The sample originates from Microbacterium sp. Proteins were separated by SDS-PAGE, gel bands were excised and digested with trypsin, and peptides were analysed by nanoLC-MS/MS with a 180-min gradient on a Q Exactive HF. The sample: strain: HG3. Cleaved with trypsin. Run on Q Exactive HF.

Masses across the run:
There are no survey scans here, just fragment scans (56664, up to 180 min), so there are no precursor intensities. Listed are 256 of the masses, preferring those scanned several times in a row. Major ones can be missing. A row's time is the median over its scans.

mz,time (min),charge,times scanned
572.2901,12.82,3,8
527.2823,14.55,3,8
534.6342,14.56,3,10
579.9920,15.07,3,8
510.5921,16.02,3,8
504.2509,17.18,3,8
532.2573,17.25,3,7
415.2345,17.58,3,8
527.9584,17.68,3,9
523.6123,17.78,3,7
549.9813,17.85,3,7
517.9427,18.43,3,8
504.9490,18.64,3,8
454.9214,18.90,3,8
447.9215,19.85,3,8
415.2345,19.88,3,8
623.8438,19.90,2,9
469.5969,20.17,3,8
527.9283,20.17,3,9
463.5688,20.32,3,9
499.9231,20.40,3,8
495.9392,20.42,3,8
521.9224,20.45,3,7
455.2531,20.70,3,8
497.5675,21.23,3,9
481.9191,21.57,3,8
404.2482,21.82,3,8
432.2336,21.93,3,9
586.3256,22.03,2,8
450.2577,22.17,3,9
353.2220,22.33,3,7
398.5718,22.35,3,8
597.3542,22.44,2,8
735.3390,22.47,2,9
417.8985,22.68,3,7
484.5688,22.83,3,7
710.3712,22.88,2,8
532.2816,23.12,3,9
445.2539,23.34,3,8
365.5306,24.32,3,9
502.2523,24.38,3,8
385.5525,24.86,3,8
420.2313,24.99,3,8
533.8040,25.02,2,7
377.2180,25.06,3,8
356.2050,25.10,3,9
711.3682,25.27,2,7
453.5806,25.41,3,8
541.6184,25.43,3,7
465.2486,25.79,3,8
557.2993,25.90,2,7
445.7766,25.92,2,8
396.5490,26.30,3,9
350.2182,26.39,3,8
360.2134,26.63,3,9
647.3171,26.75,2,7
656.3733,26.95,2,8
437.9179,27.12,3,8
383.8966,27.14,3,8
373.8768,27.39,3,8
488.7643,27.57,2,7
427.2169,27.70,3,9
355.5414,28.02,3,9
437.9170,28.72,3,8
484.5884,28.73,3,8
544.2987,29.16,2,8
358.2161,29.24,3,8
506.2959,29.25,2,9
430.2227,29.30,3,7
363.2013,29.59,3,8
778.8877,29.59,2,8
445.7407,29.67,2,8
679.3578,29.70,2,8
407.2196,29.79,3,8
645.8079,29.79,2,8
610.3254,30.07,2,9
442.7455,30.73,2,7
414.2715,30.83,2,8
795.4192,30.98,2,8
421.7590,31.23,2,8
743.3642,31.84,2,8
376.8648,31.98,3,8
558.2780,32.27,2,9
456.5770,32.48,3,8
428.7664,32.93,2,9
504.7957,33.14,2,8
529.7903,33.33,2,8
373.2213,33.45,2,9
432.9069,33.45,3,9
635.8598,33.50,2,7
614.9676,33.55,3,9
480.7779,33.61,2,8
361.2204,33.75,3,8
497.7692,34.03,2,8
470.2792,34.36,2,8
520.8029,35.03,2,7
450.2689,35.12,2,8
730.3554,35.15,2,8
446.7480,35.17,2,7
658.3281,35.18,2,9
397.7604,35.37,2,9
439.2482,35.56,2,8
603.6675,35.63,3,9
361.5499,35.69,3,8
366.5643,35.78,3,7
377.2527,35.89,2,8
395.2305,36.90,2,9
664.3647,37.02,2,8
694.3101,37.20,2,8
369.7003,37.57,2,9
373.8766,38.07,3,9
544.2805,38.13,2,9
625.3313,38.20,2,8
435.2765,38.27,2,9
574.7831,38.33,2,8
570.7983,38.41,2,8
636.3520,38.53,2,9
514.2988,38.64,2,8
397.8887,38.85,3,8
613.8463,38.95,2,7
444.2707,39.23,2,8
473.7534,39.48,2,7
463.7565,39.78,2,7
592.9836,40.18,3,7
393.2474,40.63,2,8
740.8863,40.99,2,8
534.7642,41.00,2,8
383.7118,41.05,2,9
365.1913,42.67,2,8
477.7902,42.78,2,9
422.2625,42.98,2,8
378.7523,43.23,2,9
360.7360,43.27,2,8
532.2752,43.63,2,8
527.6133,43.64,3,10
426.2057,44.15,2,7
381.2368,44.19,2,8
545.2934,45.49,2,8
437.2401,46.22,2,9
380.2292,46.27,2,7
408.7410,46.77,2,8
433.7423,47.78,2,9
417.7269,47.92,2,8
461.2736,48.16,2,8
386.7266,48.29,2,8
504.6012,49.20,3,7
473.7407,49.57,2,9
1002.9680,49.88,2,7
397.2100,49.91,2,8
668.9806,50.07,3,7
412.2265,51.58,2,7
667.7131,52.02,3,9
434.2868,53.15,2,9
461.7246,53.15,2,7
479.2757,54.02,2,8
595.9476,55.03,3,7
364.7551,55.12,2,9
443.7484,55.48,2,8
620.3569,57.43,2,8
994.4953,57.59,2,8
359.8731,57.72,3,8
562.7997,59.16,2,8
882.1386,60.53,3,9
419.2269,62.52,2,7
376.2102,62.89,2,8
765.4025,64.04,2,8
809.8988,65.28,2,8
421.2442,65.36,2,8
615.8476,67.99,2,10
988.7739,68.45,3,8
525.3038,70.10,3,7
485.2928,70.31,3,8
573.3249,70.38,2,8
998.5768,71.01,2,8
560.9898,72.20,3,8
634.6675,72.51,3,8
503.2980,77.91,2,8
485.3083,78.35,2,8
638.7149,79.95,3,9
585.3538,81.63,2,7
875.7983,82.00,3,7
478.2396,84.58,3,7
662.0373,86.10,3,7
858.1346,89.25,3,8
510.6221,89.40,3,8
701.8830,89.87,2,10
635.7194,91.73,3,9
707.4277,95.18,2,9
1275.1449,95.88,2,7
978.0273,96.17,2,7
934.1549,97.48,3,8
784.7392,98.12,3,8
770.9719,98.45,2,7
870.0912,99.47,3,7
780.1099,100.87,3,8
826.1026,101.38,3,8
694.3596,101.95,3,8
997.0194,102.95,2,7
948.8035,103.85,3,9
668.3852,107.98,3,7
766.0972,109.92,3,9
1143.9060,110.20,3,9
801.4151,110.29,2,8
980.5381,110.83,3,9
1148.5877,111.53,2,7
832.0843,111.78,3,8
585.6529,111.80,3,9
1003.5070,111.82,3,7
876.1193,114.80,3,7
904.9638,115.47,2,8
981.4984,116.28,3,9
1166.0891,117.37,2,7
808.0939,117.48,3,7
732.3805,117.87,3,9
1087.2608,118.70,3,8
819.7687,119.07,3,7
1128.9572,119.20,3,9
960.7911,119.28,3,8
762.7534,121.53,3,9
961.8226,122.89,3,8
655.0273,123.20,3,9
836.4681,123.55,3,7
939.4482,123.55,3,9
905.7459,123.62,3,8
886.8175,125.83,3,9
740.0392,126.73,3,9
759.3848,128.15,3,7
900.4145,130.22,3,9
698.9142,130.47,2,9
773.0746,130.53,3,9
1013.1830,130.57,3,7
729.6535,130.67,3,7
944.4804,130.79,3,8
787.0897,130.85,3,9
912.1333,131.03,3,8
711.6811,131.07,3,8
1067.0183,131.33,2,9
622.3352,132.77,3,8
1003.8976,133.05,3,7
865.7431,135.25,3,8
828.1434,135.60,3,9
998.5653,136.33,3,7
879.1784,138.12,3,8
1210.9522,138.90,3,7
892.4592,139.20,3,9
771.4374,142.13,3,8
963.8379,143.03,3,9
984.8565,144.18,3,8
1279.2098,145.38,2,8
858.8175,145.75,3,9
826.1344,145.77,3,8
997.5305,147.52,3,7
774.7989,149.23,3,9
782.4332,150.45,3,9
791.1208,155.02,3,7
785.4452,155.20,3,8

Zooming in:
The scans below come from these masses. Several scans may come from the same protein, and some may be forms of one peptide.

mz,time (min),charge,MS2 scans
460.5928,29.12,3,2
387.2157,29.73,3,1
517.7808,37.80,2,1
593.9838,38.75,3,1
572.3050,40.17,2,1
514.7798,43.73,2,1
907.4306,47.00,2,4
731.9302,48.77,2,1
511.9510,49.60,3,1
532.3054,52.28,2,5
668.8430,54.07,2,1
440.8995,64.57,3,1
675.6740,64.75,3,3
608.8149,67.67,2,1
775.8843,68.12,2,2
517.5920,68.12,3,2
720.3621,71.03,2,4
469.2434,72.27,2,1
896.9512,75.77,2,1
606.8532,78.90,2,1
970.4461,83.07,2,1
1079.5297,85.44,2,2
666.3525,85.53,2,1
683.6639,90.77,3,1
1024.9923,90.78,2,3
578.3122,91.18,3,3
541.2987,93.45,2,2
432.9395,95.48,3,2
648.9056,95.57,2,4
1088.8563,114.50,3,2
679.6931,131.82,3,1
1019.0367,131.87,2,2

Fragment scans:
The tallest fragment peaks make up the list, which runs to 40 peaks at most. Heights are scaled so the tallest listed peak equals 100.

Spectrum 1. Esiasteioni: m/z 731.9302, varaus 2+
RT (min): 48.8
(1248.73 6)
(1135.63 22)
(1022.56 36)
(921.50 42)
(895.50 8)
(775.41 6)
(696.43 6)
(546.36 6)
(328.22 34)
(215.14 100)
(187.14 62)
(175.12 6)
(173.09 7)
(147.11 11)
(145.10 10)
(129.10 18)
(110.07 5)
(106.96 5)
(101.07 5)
Peak annotations: [(147.11, "y1"), (546.36, "y5"), (921.50, "y8"), (1022.56, "y9"), (1135.63, "y10"), (1248.73, "y11"), (215.14, "b2"), (328.22, "b3"), (129.10, "y1-H2O"), (187.14, "a2")]
Top candidate: TLIITPYDKSALK (prob. 99%)
Source protein: Ribosome recycling factor (frr, A0ACD4B1T8, Microbacterium maritypicum)

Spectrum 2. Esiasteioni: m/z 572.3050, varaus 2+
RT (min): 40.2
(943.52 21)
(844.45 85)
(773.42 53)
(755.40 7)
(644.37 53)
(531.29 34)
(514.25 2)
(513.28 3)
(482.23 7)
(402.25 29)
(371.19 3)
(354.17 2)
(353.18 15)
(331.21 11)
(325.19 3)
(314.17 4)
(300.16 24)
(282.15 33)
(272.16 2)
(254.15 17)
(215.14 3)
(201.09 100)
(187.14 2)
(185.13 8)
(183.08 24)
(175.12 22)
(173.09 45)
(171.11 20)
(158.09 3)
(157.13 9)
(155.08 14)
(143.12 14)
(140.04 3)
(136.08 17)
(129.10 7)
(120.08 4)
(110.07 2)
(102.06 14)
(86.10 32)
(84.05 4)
Peak annotations: [(175.12, "y1"), (331.21, "y3"), (402.25, "y4"), (531.29, "y5"), (644.37, "y6"), (773.42, "y7"), (844.45, "y8"), (943.52, "y9"), (201.09, "b2"), (300.16, "b3"), (371.19, "b4"), (158.09, "y1-NH3"), (513.28, "y5-H2O"), (314.17, "y6-NH3 2+"), (755.40, "y7-H2O"), (183.08, "b2-H2O"), (282.15, "b3-H2O"), (353.18, "b4-H2O"), (482.23, "b5-H2O"), (102.06, "a1"), (173.09, "a2"), (272.16, "a3"), (143.12, "internal AV-CO"), (171.11, "internal AV"), (84.05, "imm. E-H2O"), (86.10, "imm. L/I")]
Top candidate: EAVAELEAGVR (prob. 99%)
Source protein: Phosphomannomutase (MLI01_12000, A0A4Y4B3D1, Microbacterium maritypicum)

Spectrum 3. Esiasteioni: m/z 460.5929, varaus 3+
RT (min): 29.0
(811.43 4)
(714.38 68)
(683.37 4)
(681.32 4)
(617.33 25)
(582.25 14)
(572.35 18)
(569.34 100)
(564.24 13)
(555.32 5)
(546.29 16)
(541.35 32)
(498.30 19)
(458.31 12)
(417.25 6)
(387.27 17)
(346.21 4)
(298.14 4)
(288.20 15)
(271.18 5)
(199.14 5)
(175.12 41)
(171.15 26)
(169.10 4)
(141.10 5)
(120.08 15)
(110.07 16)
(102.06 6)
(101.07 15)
Peak annotations: [(175.12, "y1"), (417.25, "y3"), (546.29, "y4"), (617.33, "y5"), (714.38, "y6"), (811.43, "y7"), (498.30, "b4"), (569.34, "b5"), (120.08, "b2-NH3 2+"), (541.35, "a5"), (141.10, "internal AP-CO"), (169.10, "internal AP"), (298.14, "internal PAE"), (102.06, "imm. E")]
Top candidate: VRELAPPAEIER (prob. 98%)
Source protein: Polyphosphate kinase 2 family protein (NMQ05_14785, A0ACD4B4C7, Microbacterium maritypicum)
Probable second peptide in the scan: ELHSDVQNAVLR (3+), giving y2 288.20, y3 387.27, y4 458.31, y5 572.35, b5 582.25, b6 681.32

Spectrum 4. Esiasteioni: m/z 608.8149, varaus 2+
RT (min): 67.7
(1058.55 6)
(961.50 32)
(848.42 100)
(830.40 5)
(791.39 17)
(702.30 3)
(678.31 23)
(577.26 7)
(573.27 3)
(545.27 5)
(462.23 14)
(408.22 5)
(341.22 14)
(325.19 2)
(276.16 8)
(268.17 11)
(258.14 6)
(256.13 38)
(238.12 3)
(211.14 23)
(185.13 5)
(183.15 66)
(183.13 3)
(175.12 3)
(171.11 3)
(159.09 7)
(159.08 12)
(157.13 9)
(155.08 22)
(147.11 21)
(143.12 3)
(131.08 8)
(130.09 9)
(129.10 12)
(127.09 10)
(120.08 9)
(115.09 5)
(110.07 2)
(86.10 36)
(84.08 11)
Peak annotations: [(147.11, "y1"), (276.16, "y2"), (462.23, "y3"), (577.26, "y4"), (678.31, "y5"), (791.39, "y6"), (848.42, "y7"), (961.50, "y8"), (1058.55, "y9"), (159.08, "b2"), (256.13, "b3"), (129.10, "y1-H2O"), (130.09, "y1-NH3"), (258.14, "y2-H2O"), (830.40, "y7-H2O"), (238.12, "b3-H2O"), (408.22, "b5-H2O"), (131.08, "a2"), (127.09, "internal GP-CO"), (143.12, "internal LG-CO"), (155.08, "internal GP"), (171.11, "internal LG"), (183.15, "internal PL-CO"), (211.14, "internal PL"), (268.17, "internal GPL"), (325.19, "internal GPLG"), (84.08, "imm. K-NH3"), (86.10, "imm. L/I"), (159.09, "imm. W")]
Top candidate: TGPLGLTDWEK (prob. 99%)
Source protein: 3-hydroxybenzoate 4-monooxygenase (F6W70_14600, A0AAD3ZYF2, Microbacterium maritypicum)

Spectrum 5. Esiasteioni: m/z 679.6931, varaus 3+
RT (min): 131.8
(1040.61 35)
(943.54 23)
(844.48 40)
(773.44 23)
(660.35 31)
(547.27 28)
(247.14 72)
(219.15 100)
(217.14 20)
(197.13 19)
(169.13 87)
Peak annotations: [(547.27, "y5"), (660.35, "y6"), (773.44, "y7"), (844.48, "y8"), (943.54, "y9"), (1040.61, "y10"), (247.14, "b2"), (219.15, "a2"), (169.13, "internal PV-CO"), (197.13, "internal PV")]
Top candidate: FVMIDYDLPVALLDDAVK (prob. 90%)
Source protein: ATP phosphoribosyltransferase (hisG, A0A4Y4B9A8, Microbacterium maritypicum)

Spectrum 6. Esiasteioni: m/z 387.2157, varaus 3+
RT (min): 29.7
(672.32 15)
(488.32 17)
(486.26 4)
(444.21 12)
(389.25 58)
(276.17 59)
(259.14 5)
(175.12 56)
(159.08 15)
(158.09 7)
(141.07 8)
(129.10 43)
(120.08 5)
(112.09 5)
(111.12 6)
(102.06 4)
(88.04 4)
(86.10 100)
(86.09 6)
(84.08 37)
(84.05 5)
Peak annotations: [(175.12, "y1"), (276.17, "y2"), (389.25, "y3"), (488.32, "y4"), (444.21, "b4"), (672.32, "b6"), (158.09, "y1-NH3"), (259.14, "y2-NH3"), (159.08, "a2"), (486.26, "internal KELD"), (84.05, "imm. E-H2O"), (84.08, "imm. K-NH3"), (86.10, "imm. L/I"), (88.04, "imm. D"), (102.06, "imm. E"), (112.09, "imm. R-NH3")]
Top candidate: GEKELDVLTR (prob. 99%)
Source protein: Ribosome recycling factor (frr, A0ACD4B1T8, Microbacterium maritypicum)

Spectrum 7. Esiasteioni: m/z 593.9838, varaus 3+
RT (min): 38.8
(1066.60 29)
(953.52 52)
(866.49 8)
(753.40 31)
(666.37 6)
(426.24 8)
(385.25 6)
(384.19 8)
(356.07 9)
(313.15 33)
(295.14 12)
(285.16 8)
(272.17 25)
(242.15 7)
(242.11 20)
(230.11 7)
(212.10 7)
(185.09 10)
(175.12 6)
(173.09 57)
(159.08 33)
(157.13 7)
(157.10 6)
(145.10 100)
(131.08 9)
Peak annotations: [(175.12, "y1"), (272.17, "y2"), (385.25, "y3"), (666.37, "y6"), (753.40, "y7"), (866.49, "y8"), (953.52, "y9"), (1066.60, "y10"), (173.09, "b2"), (242.11, "b3-H2O"), (313.15, "b4-H2O"), (384.19, "b5-H2O"), (145.10, "a2"), (131.08, "internal AS-CO"), (157.10, "internal PS-CO"), (159.08, "internal AS"), (185.09, "internal PS"), (212.10, "internal ASA-H2O"), (230.11, "internal ASA"), (242.15, "internal QL"), (426.24, "internal PSQL")]
Top candidate: TASAAPSQLSLSSGHLPR (prob. 99%)
Source protein: Phosphate transport system permease protein PstA (pstA, A0AAD3X5M2, Microbacterium maritypicum)

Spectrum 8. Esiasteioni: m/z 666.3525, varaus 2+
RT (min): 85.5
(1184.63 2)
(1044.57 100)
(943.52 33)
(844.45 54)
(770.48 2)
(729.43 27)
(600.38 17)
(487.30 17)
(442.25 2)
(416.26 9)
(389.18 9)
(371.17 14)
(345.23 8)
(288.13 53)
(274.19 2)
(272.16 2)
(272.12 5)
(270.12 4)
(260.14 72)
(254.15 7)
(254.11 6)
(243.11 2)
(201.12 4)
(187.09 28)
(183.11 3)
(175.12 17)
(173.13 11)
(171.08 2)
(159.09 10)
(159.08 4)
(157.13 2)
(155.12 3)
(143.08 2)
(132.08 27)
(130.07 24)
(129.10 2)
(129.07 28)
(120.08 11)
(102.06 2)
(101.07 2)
Peak annotations: [(175.12, "y1"), (274.19, "y2"), (345.23, "y3"), (416.26, "y4"), (487.30, "y5"), (600.38, "y6"), (729.43, "y7"), (844.45, "y8"), (943.52, "y9"), (1044.57, "y10"), (288.13, "b2"), (389.18, "b3"), (270.12, "b2-H2O"), (371.17, "b3-H2O"), (260.14, "a2"), (143.08, "internal AA"), (173.13, "internal TV-CO"), (183.11, "internal TV-H2O"), (201.12, "internal TV"), (102.06, "imm. E"), (159.09, "imm. W")]
Top candidate: TWTVDELAAAVR (prob. 99%)

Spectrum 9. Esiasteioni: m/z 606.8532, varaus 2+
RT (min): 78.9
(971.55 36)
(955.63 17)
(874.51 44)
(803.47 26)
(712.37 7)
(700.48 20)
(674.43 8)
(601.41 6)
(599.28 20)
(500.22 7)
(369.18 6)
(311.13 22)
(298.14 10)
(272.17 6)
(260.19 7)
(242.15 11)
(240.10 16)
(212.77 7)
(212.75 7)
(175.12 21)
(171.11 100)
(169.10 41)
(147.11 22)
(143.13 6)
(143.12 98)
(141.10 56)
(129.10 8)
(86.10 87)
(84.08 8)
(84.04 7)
Peak annotations: [(147.11, "y1"), (260.19, "y2"), (674.43, "y6"), (803.47, "y7"), (874.51, "y8"), (971.55, "y9"), (171.11, "b2"), (242.15, "b3"), (129.10, "y1-H2O"), (143.12, "a2"), (141.10, "internal AP-CO"), (169.10, "internal AP"), (298.14, "internal PAE"), (369.18, "internal APAE"), (500.22, "internal PAEAM"), (599.28, "internal PAEAMV"), (84.04, "imm. E-H2O"), (84.08, "imm. K-NH3"), (86.10, "imm. L/I")]
Top candidate: GIAPAEAMVLLK (prob. 99%)

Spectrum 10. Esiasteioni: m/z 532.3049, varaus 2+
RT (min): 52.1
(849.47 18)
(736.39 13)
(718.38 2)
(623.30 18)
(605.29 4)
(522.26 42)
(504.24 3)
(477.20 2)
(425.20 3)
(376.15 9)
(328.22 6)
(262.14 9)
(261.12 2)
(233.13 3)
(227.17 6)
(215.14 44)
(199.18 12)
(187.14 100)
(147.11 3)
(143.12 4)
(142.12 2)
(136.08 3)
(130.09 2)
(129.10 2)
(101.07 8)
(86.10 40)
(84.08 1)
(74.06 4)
Against scan 1, this peptide measures about 399.25 Da lighter. Recurring here: scan 1's b2, b3 and y1. Moved by the same mass: scan 1's y8 to 522.26 (y4 here), y9 to 623.30 (y5 here), y10 to 736.39 (y6 here), y11 to 849.47 (y7 here).
Peak annotations: [(147.11, "y1"), (262.14, "y2"), (425.20, "y3"), (522.26, "y4"), (623.30, "y5"), (736.39, "y6"), (849.47, "y7"), (215.14, "b2"), (328.22, "b3"), (129.10, "y1-H2O"), (130.09, "y1-NH3"), (504.24, "y4-H2O"), (605.29, "y5-H2O"), (718.38, "y6-H2O"), (74.06, "a1"), (187.14, "a2"), (199.18, "internal LI-CO"), (227.17, "internal LI"), (233.13, "internal PY-CO"), (261.12, "internal PY"), (376.15, "internal PYD"), (477.20, "internal TPYD"), (84.08, "imm. K-NH3"), (86.10, "imm. L/I"), (136.08, "imm. Y")]
Top candidate: TLIITPYDK (prob. 99%)
Source protein: Ribosome recycling factor (frr, A0ACD4B1T8, Microbacterium maritypicum)

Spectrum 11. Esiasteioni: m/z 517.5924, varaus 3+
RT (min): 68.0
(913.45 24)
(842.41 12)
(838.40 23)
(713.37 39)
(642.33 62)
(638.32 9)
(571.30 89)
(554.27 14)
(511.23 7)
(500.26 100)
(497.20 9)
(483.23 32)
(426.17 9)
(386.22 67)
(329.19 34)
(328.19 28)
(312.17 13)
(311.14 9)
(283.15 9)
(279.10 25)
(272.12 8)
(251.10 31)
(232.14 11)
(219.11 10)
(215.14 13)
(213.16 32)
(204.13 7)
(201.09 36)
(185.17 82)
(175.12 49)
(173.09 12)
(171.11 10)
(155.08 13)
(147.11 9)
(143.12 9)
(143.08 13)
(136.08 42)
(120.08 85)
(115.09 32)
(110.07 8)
Peak annotations: [(175.12, "y1"), (232.14, "y2"), (329.19, "y3"), (386.22, "y4"), (500.26, "y5"), (571.30, "y6"), (642.33, "y7"), (713.37, "y8"), (842.41, "y9"), (913.45, "y10"), (213.16, "b2"), (328.19, "b3"), (638.32, "b5"), (838.40, "b7"), (312.17, "y3-NH3"), (483.23, "y5-NH3"), (554.27, "y6-NH3"), (185.17, "a2"), (115.09, "internal AA-CO"), (143.08, "internal AA"), (155.08, "internal GP"), (173.09, "internal AE-CO"), (201.09, "internal AE"), (219.11, "internal FA"), (251.10, "internal DY-CO"), (272.12, "internal AEA"), (279.10, "internal DY"), (283.15, "internal YF-CO"), (311.14, "internal YF"), (426.17, "internal DYF"), (497.20, "internal DYFA"), (120.08, "imm. F"), (136.08, "imm. Y")]
Top candidate: VLDYFAEAAANGPGR (prob. 99%)
Source protein: 3-hydroxybenzoate 4-monooxygenase (F6W70_14600, A0AAD3ZYF2, Microbacterium maritypicum)

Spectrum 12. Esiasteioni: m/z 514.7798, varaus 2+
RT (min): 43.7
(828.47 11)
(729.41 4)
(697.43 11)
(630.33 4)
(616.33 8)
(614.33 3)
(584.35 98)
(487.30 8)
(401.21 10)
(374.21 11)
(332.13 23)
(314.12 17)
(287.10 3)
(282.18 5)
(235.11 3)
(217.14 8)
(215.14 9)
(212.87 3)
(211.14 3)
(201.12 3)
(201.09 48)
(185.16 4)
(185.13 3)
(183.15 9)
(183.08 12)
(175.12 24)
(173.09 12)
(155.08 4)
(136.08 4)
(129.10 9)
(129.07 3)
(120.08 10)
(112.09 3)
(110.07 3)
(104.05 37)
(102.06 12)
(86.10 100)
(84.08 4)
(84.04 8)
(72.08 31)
Peak annotations: [(175.12, "y1"), (374.21, "y3"), (487.30, "y4"), (584.35, "y5"), (697.43, "y6"), (828.47, "y7"), (201.09, "b2"), (332.13, "b3"), (183.08, "b2-H2O"), (314.12, "b3-H2O"), (102.06, "a1"), (173.09, "a2"), (183.15, "internal LP-CO"), (185.13, "internal IA"), (211.14, "internal LP"), (282.18, "internal PIA"), (84.04, "imm. E-H2O"), (86.10, "imm. L/I"), (104.05, "imm. M"), (112.09, "imm. R-NH3")]
Top candidate: EAMLPIAQR (prob. 99%)
Source protein: Pantetheine-phosphate adenylyltransferase (coaD, A0ACD4B1J3, Microbacterium maritypicum)

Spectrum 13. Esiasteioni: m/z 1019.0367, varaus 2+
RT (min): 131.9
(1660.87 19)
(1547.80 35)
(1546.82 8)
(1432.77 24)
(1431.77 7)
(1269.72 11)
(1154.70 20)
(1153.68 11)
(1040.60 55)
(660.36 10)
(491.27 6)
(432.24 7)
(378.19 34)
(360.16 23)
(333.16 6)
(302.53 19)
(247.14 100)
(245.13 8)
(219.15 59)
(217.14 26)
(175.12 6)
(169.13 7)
The same neutral mass as scan 5, in a different charge state and at about the same time. Recurring here: scan 5's b2, y6 and y10.
Peak annotations: [(432.24, "y4"), (660.36, "y6"), (1040.60, "y10"), (1153.68, "y11"), (1431.77, "y13"), (1546.82, "y14"), (247.14, "b2"), (378.19, "b3"), (491.27, "b4"), (219.15, "a2"), (217.14, "internal MI-CO"), (245.13, "internal MI"), (360.16, "internal MID")]
Top candidate: FVMIDYDLPVALLDDAVK (prob. 90%)
Source protein: ATP phosphoribosyltransferase (hisG, A0A4Y4B9A8, Microbacterium maritypicum)

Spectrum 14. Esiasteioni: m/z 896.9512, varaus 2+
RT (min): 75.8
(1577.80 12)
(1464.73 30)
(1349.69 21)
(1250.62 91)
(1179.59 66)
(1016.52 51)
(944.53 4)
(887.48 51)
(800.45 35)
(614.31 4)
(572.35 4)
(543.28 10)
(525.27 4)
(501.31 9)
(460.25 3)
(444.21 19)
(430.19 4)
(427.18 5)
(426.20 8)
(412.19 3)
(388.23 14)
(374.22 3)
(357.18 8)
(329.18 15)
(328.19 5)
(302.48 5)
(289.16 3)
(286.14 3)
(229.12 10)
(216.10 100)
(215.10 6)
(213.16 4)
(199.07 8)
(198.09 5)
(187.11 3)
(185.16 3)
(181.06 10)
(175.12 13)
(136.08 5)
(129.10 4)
Peak annotations: [(175.12, "y1"), (289.16, "y2"), (388.23, "y3"), (501.31, "y4"), (572.35, "y5"), (800.45, "y7"), (887.48, "y8"), (1016.52, "y9"), (1179.59, "y10"), (1250.62, "y11"), (1349.69, "y12"), (1577.80, "y14"), (216.10, "b2"), (329.18, "b3"), (444.21, "b4"), (543.28, "b5"), (614.31, "b6"), (198.09, "b2-H2O"), (199.07, "b2-NH3"), (426.20, "b4-H2O"), (427.18, "b4-NH3"), (525.27, "b5-H2O"), (185.16, "internal IV-CO"), (187.11, "internal DV-CO"), (213.16, "internal IV"), (215.10, "internal DV"), (229.12, "internal ID"), (286.14, "internal DVA"), (328.19, "internal IDV"), (357.18, "internal QID"), (136.08, "imm. Y")]
Top candidate: SQIDVAYESPMAIVNR (prob. 99%)
Source protein: Pantetheine-phosphate adenylyltransferase (coaD, A0ACD4B1J3, Microbacterium maritypicum)

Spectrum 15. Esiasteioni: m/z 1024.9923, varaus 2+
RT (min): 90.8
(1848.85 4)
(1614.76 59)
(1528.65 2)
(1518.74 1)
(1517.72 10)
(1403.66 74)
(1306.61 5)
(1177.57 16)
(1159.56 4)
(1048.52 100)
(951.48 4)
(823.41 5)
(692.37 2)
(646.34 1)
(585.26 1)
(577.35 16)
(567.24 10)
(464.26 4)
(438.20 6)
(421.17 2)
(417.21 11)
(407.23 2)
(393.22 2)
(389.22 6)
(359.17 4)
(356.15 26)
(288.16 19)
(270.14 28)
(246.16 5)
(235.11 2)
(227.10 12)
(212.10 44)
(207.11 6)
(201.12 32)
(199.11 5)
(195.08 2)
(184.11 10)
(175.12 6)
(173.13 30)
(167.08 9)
Peak annotations: [(175.12, "y1"), (246.16, "y2"), (393.22, "y3"), (464.26, "y4"), (577.35, "y5"), (692.37, "y6"), (823.41, "y7"), (951.48, "y9"), (1048.52, "y10"), (1177.57, "y11"), (1306.61, "y12"), (1403.66, "y13"), (1517.72, "y14"), (1614.76, "y15"), (1848.85, "y17"), (201.12, "b2"), (288.16, "b3"), (1159.56, "y11-H2O"), (270.14, "b3-H2O"), (417.21, "b4-H2O"), (173.13, "a2"), (184.11, "internal PN-CO"), (199.11, "internal PE-CO"), (207.11, "internal SF-CO"), (212.10, "internal PN"), (227.10, "internal PE"), (235.11, "internal SF"), (356.15, "internal PEE"), (359.17, "internal FPN"), (438.20, "internal PNPE"), (567.24, "internal PNPEE")]
Top candidate: TVSFPNPEEPGAMDLAFAR (prob. 99%)
Source protein: Phosphomannomutase (MLI01_12000, A0A4Y4B3D1, Microbacterium maritypicum)

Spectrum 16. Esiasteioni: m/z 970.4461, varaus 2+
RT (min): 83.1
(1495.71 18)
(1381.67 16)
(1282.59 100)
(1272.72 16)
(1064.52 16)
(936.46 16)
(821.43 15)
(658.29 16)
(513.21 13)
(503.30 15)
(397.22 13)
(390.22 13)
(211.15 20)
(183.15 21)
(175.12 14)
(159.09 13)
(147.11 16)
Peak annotations: [(147.11, "y1"), (390.22, "y3"), (503.30, "y4"), (821.43, "y7"), (936.46, "y8"), (1064.52, "y9"), (1282.59, "y11"), (1381.67, "y12"), (1495.71, "y13"), (159.09, "imm. W")]
Top candidate: AGQGMNVSMQDGFNLGWK (prob. 99%)
Source protein: 3-hydroxybenzoate 4-monooxygenase (F6W70_14600, A0AAD3ZYF2, Microbacterium maritypicum)

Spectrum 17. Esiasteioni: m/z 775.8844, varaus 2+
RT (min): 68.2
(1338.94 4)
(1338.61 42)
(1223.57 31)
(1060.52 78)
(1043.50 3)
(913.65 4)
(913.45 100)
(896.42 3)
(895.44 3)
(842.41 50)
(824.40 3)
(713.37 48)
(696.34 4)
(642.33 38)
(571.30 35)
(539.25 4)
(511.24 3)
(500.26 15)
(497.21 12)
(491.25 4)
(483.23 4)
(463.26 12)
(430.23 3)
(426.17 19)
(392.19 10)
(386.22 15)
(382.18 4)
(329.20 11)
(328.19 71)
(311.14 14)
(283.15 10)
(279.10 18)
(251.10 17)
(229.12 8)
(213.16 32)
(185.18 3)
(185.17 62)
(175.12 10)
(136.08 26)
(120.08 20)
Same neutral mass as scan 11, at another charge and at about the same time. Recurring here: scan 11's y3, y4, y5, y6, y7, y8, y9 and y10.
Peak annotations: [(175.12, "y1"), (329.20, "y3"), (386.22, "y4"), (500.26, "y5"), (571.30, "y6"), (642.33, "y7"), (713.37, "y8"), (842.41, "y9"), (913.45, "y10"), (1060.52, "y11"), (1223.57, "y12"), (1338.61, "y13"), (213.16, "b2"), (328.19, "b3"), (491.25, "b4"), (483.23, "y5-NH3"), (696.34, "y8-NH3"), (824.40, "y9-H2O"), (895.44, "y10-H2O"), (896.42, "y10-NH3"), (1043.50, "y11-NH3"), (185.17, "a2"), (463.26, "a4"), (229.12, "internal LD"), (251.10, "internal DY-CO"), (279.10, "internal DY"), (283.15, "internal YF-CO"), (311.14, "internal YF"), (382.18, "internal YFA"), (426.17, "internal DYF"), (539.25, "internal LDYF"), (120.08, "imm. F"), (136.08, "imm. Y")]
Top candidate: VLDYFAEAAANGPGR (prob. 99%)
Source protein: 3-hydroxybenzoate 4-monooxygenase (F6W70_14600, A0AAD3ZYF2, Microbacterium maritypicum)

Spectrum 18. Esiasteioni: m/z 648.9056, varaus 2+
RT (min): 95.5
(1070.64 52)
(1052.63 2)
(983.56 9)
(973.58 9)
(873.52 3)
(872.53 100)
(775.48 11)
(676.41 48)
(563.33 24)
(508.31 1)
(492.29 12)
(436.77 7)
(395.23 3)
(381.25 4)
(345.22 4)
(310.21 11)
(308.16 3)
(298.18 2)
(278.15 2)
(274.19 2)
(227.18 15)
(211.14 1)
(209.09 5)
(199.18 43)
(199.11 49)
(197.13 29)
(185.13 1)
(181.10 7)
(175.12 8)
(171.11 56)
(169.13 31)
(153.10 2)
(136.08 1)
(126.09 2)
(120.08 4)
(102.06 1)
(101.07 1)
Peak annotations: [(175.12, "y1"), (274.19, "y2"), (345.22, "y3"), (492.29, "y4"), (563.33, "y5"), (676.41, "y6"), (775.48, "y7"), (872.53, "y8"), (436.77, "y8 2+"), (973.58, "y9"), (1070.64, "y10"), (227.18, "b2"), (1052.63, "y10-H2O"), (199.18, "a2"), (169.13, "internal PV-CO"), (171.11, "internal AV"), (181.10, "internal PT-H2O"), (185.13, "internal LA"), (197.13, "internal PV"), (199.11, "internal PT"), (211.14, "internal LP"), (298.18, "internal TPV"), (310.21, "internal PVL"), (381.25, "internal PVLA"), (395.23, "internal PTPV"), (508.31, "internal PTPVL"), (120.08, "imm. F")]
Top candidate: LLPTPVLAFAVR (prob. 99%)
Source protein: Phosphomannomutase (MLI01_12000, A0A4Y4B3D1, Microbacterium maritypicum)

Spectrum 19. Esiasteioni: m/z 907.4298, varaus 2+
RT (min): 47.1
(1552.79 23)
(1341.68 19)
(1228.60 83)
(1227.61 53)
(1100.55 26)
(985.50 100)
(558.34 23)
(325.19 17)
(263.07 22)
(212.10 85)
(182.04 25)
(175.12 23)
Peak annotations: [(175.12, "y1"), (558.34, "y5"), (985.50, "y9"), (1227.61, "y12"), (263.07, "b2"), (212.10, "internal PN"), (325.19, "internal PNL")]
Top candidate: DM(ox)PNLGANPTNDGNLVR (prob. 90%)
Source protein: Ribosome recycling factor (frr, A0ACD4B1T8, Microbacterium maritypicum)

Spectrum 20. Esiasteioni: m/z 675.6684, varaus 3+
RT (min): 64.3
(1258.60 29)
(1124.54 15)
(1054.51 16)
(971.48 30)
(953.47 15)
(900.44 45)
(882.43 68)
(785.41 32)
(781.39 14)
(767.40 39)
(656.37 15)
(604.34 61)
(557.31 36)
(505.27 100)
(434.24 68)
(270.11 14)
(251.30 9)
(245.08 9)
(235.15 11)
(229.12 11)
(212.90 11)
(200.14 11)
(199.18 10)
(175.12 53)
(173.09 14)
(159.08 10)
Peak annotations: [(175.12, "y1"), (434.24, "y4"), (505.27, "y5"), (604.34, "y6"), (767.40, "y7"), (882.43, "y8"), (953.47, "y9"), (1054.51, "y10"), (557.31, "b5"), (656.37, "b6"), (785.41, "b7"), (900.44, "b8"), (971.48, "b9"), (1258.60, "b12"), (159.08, "internal AS"), (173.09, "internal AT"), (229.12, "internal VE"), (245.08, "internal ED")]
Top candidate: SRVVDVEDATADYVASATR (prob. 99%)

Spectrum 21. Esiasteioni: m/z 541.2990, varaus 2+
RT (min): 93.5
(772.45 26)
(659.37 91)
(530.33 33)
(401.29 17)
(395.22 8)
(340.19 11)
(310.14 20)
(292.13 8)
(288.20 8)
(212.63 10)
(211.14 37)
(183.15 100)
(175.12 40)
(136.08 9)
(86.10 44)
Peak annotations: [(175.12, "y1"), (288.20, "y2"), (401.29, "y3"), (530.33, "y4"), (659.37, "y5"), (772.45, "y6"), (310.14, "b3"), (292.13, "b3-H2O"), (183.15, "internal PI-CO"), (211.14, "internal PI"), (340.19, "internal PIE"), (86.10, "imm. L/I")]
Top candidate: (pyro)-QTPIEEIIR (prob. 99%)
Source protein: 3-hydroxybenzoate 4-monooxygenase (F6W70_14600, A0AAD3ZYF2, Microbacterium maritypicum)

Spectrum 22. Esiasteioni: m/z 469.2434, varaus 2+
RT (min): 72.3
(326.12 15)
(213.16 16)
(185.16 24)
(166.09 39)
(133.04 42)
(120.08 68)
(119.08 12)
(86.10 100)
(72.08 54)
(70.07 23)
Peak annotations: [(166.09, "y1"), (326.12, "y2"), (213.16, "b2"), (185.16, "a2"), (72.08, "imm. V"), (86.10, "imm. L/I"), (120.08, "imm. F"), (133.04, "imm. C(cam)")]
Top candidate: VIGAVATC(cam)F (prob. 90%)
Source protein: Alanine racemase (NMQ05_05570, A0ACD4B9L0, Microbacterium maritypicum)

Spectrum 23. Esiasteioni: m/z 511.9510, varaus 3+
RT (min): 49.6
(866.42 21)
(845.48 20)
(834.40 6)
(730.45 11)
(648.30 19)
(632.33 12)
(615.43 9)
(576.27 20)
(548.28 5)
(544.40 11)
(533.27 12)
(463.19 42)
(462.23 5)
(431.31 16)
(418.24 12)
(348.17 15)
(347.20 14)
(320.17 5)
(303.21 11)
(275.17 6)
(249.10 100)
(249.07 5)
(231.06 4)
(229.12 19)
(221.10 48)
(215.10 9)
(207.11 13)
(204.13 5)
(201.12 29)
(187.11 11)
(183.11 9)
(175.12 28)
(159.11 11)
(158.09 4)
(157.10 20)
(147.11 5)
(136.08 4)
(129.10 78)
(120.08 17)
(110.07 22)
Peak annotations: [(147.11, "y1"), (303.21, "y2"), (431.31, "y3"), (544.40, "y4"), (615.43, "y5"), (730.45, "y6"), (845.48, "y7"), (249.10, "b2"), (348.17, "b3"), (463.19, "b4"), (576.27, "b5"), (129.10, "y1-H2O"), (221.10, "a2"), (320.17, "a3"), (548.28, "a5"), (187.11, "internal VD-CO"), (201.12, "internal DL-CO"), (215.10, "internal VD"), (229.12, "internal DL"), (231.06, "internal DD"), (110.07, "imm. H")]
Top candidate: (pyro)-QHVDLIDDALKRK (prob. 99%)
Source protein: Ribosome recycling factor (frr, A0ACD4B1T8, Microbacterium maritypicum)

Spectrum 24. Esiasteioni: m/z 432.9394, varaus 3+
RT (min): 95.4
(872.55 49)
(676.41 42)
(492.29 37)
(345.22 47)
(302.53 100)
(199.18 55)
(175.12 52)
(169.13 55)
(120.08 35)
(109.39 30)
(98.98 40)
The same neutral mass as scan 18, in a different charge state and at about the same time. Shared peaks include scan 18's y1, y3, y4, y6 and y8.
Peak annotations: [(175.12, "y1"), (345.22, "y3"), (492.29, "y4"), (676.41, "y6"), (872.55, "y8"), (199.18, "a2"), (120.08, "imm. F")]
Top candidate: LLPTPVLAFAVR (prob. 90%)
Source protein: Phosphomannomutase (MLI01_12000, A0A4Y4B3D1, Microbacterium maritypicum)

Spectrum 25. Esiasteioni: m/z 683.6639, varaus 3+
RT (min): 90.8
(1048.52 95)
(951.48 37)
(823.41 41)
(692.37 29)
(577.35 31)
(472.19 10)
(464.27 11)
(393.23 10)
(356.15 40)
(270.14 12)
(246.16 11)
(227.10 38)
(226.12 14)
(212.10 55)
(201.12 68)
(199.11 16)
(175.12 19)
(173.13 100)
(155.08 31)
The same neutral mass as scan 15, in a different charge state and at about the same time. Recurring here: that scan's y2, y3, y4, y5, y6, y7, y9 and y10.
Peak annotations: [(175.12, "y1"), (246.16, "y2"), (393.23, "y3"), (464.27, "y4"), (577.35, "y5"), (692.37, "y6"), (823.41, "y7"), (951.48, "y9"), (1048.52, "y10"), (201.12, "b2"), (270.14, "b3-H2O"), (173.13, "a2"), (155.08, "internal PG"), (199.11, "internal PE-CO"), (212.10, "internal PN"), (226.12, "internal PGA"), (227.10, "internal PE"), (356.15, "internal PEE"), (472.19, "internal PGAMD")]
Top candidate: TVSFPNPEEPGAMDLAFAR (prob. 99%)
Source protein: Phosphomannomutase (MLI01_12000, A0A4Y4B3D1, Microbacterium maritypicum)

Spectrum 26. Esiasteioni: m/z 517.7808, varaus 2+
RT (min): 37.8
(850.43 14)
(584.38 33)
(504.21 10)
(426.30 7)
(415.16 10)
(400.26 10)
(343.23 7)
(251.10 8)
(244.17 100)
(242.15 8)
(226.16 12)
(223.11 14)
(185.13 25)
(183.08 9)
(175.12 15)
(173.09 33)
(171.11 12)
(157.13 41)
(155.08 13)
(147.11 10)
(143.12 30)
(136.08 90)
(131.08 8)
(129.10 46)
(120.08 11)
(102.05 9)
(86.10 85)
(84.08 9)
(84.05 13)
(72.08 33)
Peak annotations: [(147.11, "y1"), (244.17, "y2"), (343.23, "y3"), (400.26, "y4"), (584.38, "y6"), (129.10, "y1-H2O"), (226.16, "y2-H2O"), (183.08, "b2-H2O"), (504.21, "b5-H2O"), (102.05, "a1"), (173.09, "a2"), (143.12, "internal LG-CO"), (157.13, "internal AL-CO"), (171.11, "internal LG"), (185.13, "internal AL"), (223.11, "internal SY-CO"), (242.15, "internal ALG"), (251.10, "internal SY"), (72.08, "imm. V"), (84.05, "imm. E-H2O"), (84.08, "imm. K-NH3"), (86.10, "imm. L/I"), (136.08, "imm. Y")]
Top candidate: EASYALGVPK (prob. 99%)
Source protein: Phosphate transport system permease protein PstA (pstA, A0AAD3X5M2, Microbacterium maritypicum)

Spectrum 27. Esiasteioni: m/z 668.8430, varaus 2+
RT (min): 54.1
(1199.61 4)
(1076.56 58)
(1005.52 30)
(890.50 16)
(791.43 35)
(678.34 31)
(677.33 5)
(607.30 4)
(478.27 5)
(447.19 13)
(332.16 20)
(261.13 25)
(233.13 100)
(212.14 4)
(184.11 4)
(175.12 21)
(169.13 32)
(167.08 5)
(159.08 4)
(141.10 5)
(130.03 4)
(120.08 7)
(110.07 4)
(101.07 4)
Peak annotations: [(175.12, "y1"), (478.27, "y4"), (607.30, "y5"), (678.34, "y6"), (791.43, "y7"), (890.50, "y8"), (1005.52, "y9"), (1076.56, "y10"), (261.13, "b2"), (332.16, "b3"), (447.19, "b4"), (233.13, "a2")]
Top candidate: M(ox)IADVLAETTTR (prob. 99%)
Source protein: Ribosome recycling factor (frr, A0ACD4B1T8, Microbacterium maritypicum)

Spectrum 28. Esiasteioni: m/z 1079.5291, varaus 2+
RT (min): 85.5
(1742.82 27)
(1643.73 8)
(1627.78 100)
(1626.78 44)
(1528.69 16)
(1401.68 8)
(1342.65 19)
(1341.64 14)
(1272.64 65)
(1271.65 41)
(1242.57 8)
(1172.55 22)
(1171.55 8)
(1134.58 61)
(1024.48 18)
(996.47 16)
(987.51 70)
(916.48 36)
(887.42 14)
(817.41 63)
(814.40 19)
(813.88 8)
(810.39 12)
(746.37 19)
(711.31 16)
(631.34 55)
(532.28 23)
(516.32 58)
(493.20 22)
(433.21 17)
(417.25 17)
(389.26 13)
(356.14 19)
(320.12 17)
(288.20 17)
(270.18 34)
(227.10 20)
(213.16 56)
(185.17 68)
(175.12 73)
Peak annotations: [(175.12, "y1"), (516.32, "y4"), (631.34, "y5"), (746.37, "y6"), (817.41, "y7"), (916.48, "y8"), (987.51, "y9"), (1134.58, "y10"), (1271.65, "y11"), (1626.78, "y14"), (213.16, "b2"), (270.18, "b3"), (532.28, "b5"), (887.42, "b8"), (1024.48, "b9"), (1171.55, "b10"), (1242.57, "b11"), (1341.64, "b12"), (185.17, "a2"), (996.47, "a9"), (227.10, "internal PE"), (320.12, "internal GFD"), (356.14, "internal PEE"), (433.21, "internal LGFD"), (493.20, "internal PEEH"), (711.31, "internal PEEHFA"), (1342.65, "b12 isotope")]
Top candidate: VLGFDPEEHFAVADDVIER (prob. 99%)

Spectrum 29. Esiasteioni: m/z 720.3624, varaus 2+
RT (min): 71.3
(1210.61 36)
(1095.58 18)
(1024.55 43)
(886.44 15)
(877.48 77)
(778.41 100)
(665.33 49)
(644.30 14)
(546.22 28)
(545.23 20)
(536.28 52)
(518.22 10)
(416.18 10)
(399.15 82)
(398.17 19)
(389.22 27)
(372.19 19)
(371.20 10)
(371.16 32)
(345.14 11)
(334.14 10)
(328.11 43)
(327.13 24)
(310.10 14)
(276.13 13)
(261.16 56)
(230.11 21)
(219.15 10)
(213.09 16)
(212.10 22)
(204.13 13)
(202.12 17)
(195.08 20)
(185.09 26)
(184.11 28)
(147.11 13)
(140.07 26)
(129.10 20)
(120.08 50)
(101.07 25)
Peak annotations: [(147.11, "y1"), (204.13, "y2"), (261.16, "y3"), (389.22, "y4"), (536.28, "y5"), (665.33, "y6"), (778.41, "y7"), (877.48, "y8"), (1024.55, "y9"), (1095.58, "y10"), (1210.61, "y11"), (230.11, "b2"), (345.14, "b3"), (416.18, "b4"), (129.10, "y1-H2O"), (371.20, "y4-H2O"), (372.19, "y4-NH3"), (212.10, "b2-H2O"), (213.09, "b2-NH3"), (327.13, "b3-H2O"), (328.11, "b3-NH3"), (398.17, "b4-H2O"), (399.15, "b4-NH3"), (545.23, "b5-H2O"), (546.22, "b5-NH3"), (644.30, "b6-H2O"), (886.44, "b8-H2O"), (101.07, "a1"), (202.12, "a2"), (276.13, "internal FQ"), (334.14, "internal DAF"), (120.08, "imm. F")]
Top candidate: QTDAFVLEFQGGK (prob. 99%)

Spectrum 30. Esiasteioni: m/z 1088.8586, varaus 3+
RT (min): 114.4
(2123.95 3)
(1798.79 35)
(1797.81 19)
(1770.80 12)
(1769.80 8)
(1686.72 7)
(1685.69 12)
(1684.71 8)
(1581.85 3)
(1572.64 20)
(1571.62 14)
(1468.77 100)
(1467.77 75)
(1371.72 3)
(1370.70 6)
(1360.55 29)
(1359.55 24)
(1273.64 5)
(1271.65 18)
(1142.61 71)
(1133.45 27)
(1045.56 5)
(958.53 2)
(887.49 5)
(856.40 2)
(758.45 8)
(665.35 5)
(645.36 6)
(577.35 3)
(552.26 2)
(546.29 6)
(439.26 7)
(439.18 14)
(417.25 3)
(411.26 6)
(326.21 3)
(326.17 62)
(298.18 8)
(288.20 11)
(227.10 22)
Peak annotations: [(288.20, "y2"), (417.25, "y3"), (546.29, "y4"), (645.36, "y5"), (758.45, "y6"), (887.49, "y7"), (958.53, "y8"), (1045.56, "y9"), (1142.61, "y10"), (1271.65, "y11"), (1370.70, "y12"), (1467.77, "y13"), (1133.45, "b9"), (1359.55, "b11"), (1571.62, "b13"), (1684.71, "b14"), (1797.81, "b15"), (1769.80, "a15"), (227.10, "internal PE"), (326.17, "internal PDL"), (439.18, "internal PEPD"), (439.26, "internal PDLL"), (552.26, "internal PEPDL"), (665.35, "internal PEPDLL"), (1360.55, "b11 isotope"), (1468.77, "y13 isotope"), (1572.64, "b13 isotope"), (1770.80, "a15 isotope")]
Top candidate: SDADDYRYFPEPDLLPVEPSAELVEELR (prob. 99%)

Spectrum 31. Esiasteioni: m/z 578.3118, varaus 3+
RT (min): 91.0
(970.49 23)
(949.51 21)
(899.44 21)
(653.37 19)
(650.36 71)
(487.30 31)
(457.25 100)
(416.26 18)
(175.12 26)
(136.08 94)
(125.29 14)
Peak annotations: [(175.12, "y1"), (416.26, "y4"), (487.30, "y5"), (650.36, "y6"), (949.51, "y9"), (457.25, "b4"), (653.37, "b6"), (899.44, "b8"), (970.49, "b9"), (136.08, "imm. Y")]
Top candidate: SRVNPVMDALYALGAR (prob. 99%)
Source protein: ATP phosphoribosyltransferase (hisG, A0A4Y4B9A8, Microbacterium maritypicum)

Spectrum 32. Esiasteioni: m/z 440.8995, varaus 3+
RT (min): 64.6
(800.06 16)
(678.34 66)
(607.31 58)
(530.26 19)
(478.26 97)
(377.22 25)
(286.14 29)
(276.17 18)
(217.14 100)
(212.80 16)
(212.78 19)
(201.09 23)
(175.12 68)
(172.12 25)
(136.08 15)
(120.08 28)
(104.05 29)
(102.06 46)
Against scan 27, the neutral mass is about 15.99 Da lighter. Shared peaks include that scan's y1, y4, y5 and y6.
Peak annotations: [(175.12, "y1"), (276.17, "y2"), (377.22, "y3"), (478.26, "y4"), (607.31, "y5"), (678.34, "y6"), (530.26, "b5"), (217.14, "a2"), (201.09, "internal AE"), (286.14, "internal ADV"), (102.06, "imm. E"), (104.05, "imm. M")]
Top candidate: MIADVLAETTTR (prob. 99%)
Source protein: Ribosome recycling factor (frr, A0ACD4B1T8, Microbacterium maritypicum)

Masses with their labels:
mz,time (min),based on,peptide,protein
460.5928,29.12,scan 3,VRELAPPAEIER,Polyphosphate kinase 2 family protein (A0ACD4B4C7)
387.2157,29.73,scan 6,GEKELDVLTR,frr
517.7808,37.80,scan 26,EASYALGVPK,pstA
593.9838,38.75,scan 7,TASAAPSQLSLSSGHLPR,pstA
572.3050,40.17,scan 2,EAVAELEAGVR,Phosphomannomutase (A0A4Y4B3D1)
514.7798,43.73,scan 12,EAMLPIAQR,coaD
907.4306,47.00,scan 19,DM(ox)PNLGANPTNDGNLVR,frr
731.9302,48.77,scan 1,TLIITPYDKSALK,frr
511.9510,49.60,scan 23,(pyro)-QHVDLIDDALKRK,frr
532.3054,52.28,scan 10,TLIITPYDK,frr
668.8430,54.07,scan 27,M(ox)IADVLAETTTR,frr
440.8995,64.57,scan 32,MIADVLAETTTR,frr
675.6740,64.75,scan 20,SRVVDVEDATADYVASATR,-
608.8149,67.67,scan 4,TGPLGLTDWEK,3-hydroxybenzoate 4-monooxygenase (A0AAD3ZYF2)
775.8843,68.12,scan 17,VLDYFAEAAANGPGR,3-hydroxybenzoate 4-monooxygenase (A0AAD3ZYF2)
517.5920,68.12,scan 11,VLDYFAEAAANGPGR,3-hydroxybenzoate 4-monooxygenase (A0AAD3ZYF2)
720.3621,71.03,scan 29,QTDAFVLEFQGGK,-
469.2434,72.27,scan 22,VIGAVATC(cam)F,Alanine racemase (A0ACD4B9L0)
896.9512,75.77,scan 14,SQIDVAYESPMAIVNR,coaD
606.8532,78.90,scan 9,GIAPAEAMVLLK,-
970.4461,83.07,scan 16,AGQGMNVSMQDGFNLGWK,3-hydroxybenzoate 4-monooxygenase (A0AAD3ZYF2)
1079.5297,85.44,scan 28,VLGFDPEEHFAVADDVIER,-
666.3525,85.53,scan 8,TWTVDELAAAVR,-
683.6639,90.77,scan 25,TVSFPNPEEPGAMDLAFAR,Phosphomannomutase (A0A4Y4B3D1)
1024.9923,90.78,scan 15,TVSFPNPEEPGAMDLAFAR,Phosphomannomutase (A0A4Y4B3D1)
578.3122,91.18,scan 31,SRVNPVMDALYALGAR,hisG
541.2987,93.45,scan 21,(pyro)-QTPIEEIIR,3-hydroxybenzoate 4-monooxygenase (A0AAD3ZYF2)
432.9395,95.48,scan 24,LLPTPVLAFAVR,Phosphomannomutase (A0A4Y4B3D1)
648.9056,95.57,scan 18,LLPTPVLAFAVR,Phosphomannomutase (A0A4Y4B3D1)
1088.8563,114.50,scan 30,SDADDYRYFPEPDLLPVEPSAELVEELR,-
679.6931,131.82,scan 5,FVMIDYDLPVALLDDAVK,hisG
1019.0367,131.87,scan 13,FVMIDYDLPVALLDDAVK,hisG

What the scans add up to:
- Scans 1, 6, 10, 19, 23, 27 and 32: 6 peptides of Ribosome recycling factor (frr, A0ACD4B1T8, Microbacterium maritypicum). These scans cover residues 1-12, 64-76, 84-100 and 155-177 of its 184 residues.
- Scans 2, 15, 18, 24 and 25: 3 peptides of Phosphomannomutase (MLI01_12000, A0A4Y4B3D1, Microbacterium maritypicum). These scans cover residues 130-141, 276-294 and 539-549 of its 556 residues.
- Scans 4, 11, 16, 17 and 21: 4 peptides of 3-hydroxybenzoate 4-monooxygenase (F6W70_14600, A0AAD3ZYF2, Microbacterium maritypicum). These scans cover residues 143-157, 286-294, 353-370 and 554-564 of its 623 residues.
- Scans 5, 13 and 31: 2 peptides of ATP phosphoribosyltransferase (hisG, A0A4Y4B9A8, Microbacterium maritypicum). These scans cover residues 208-225 and 253-268 of its 280 residues.
- Scans 7 and 26: 2 peptides of Phosphate transport system permease protein PstA (pstA, A0AAD3X5M2, Microbacterium maritypicum). These scans cover residues 11-28 and 249-258 of its 367 residues.
- Scans 12 and 14: 2 peptides of Pantetheine-phosphate adenylyltransferase (coaD, A0ACD4B1J3, Microbacterium maritypicum). These scans cover residues 44-52 and 97-112 of its 165 residues.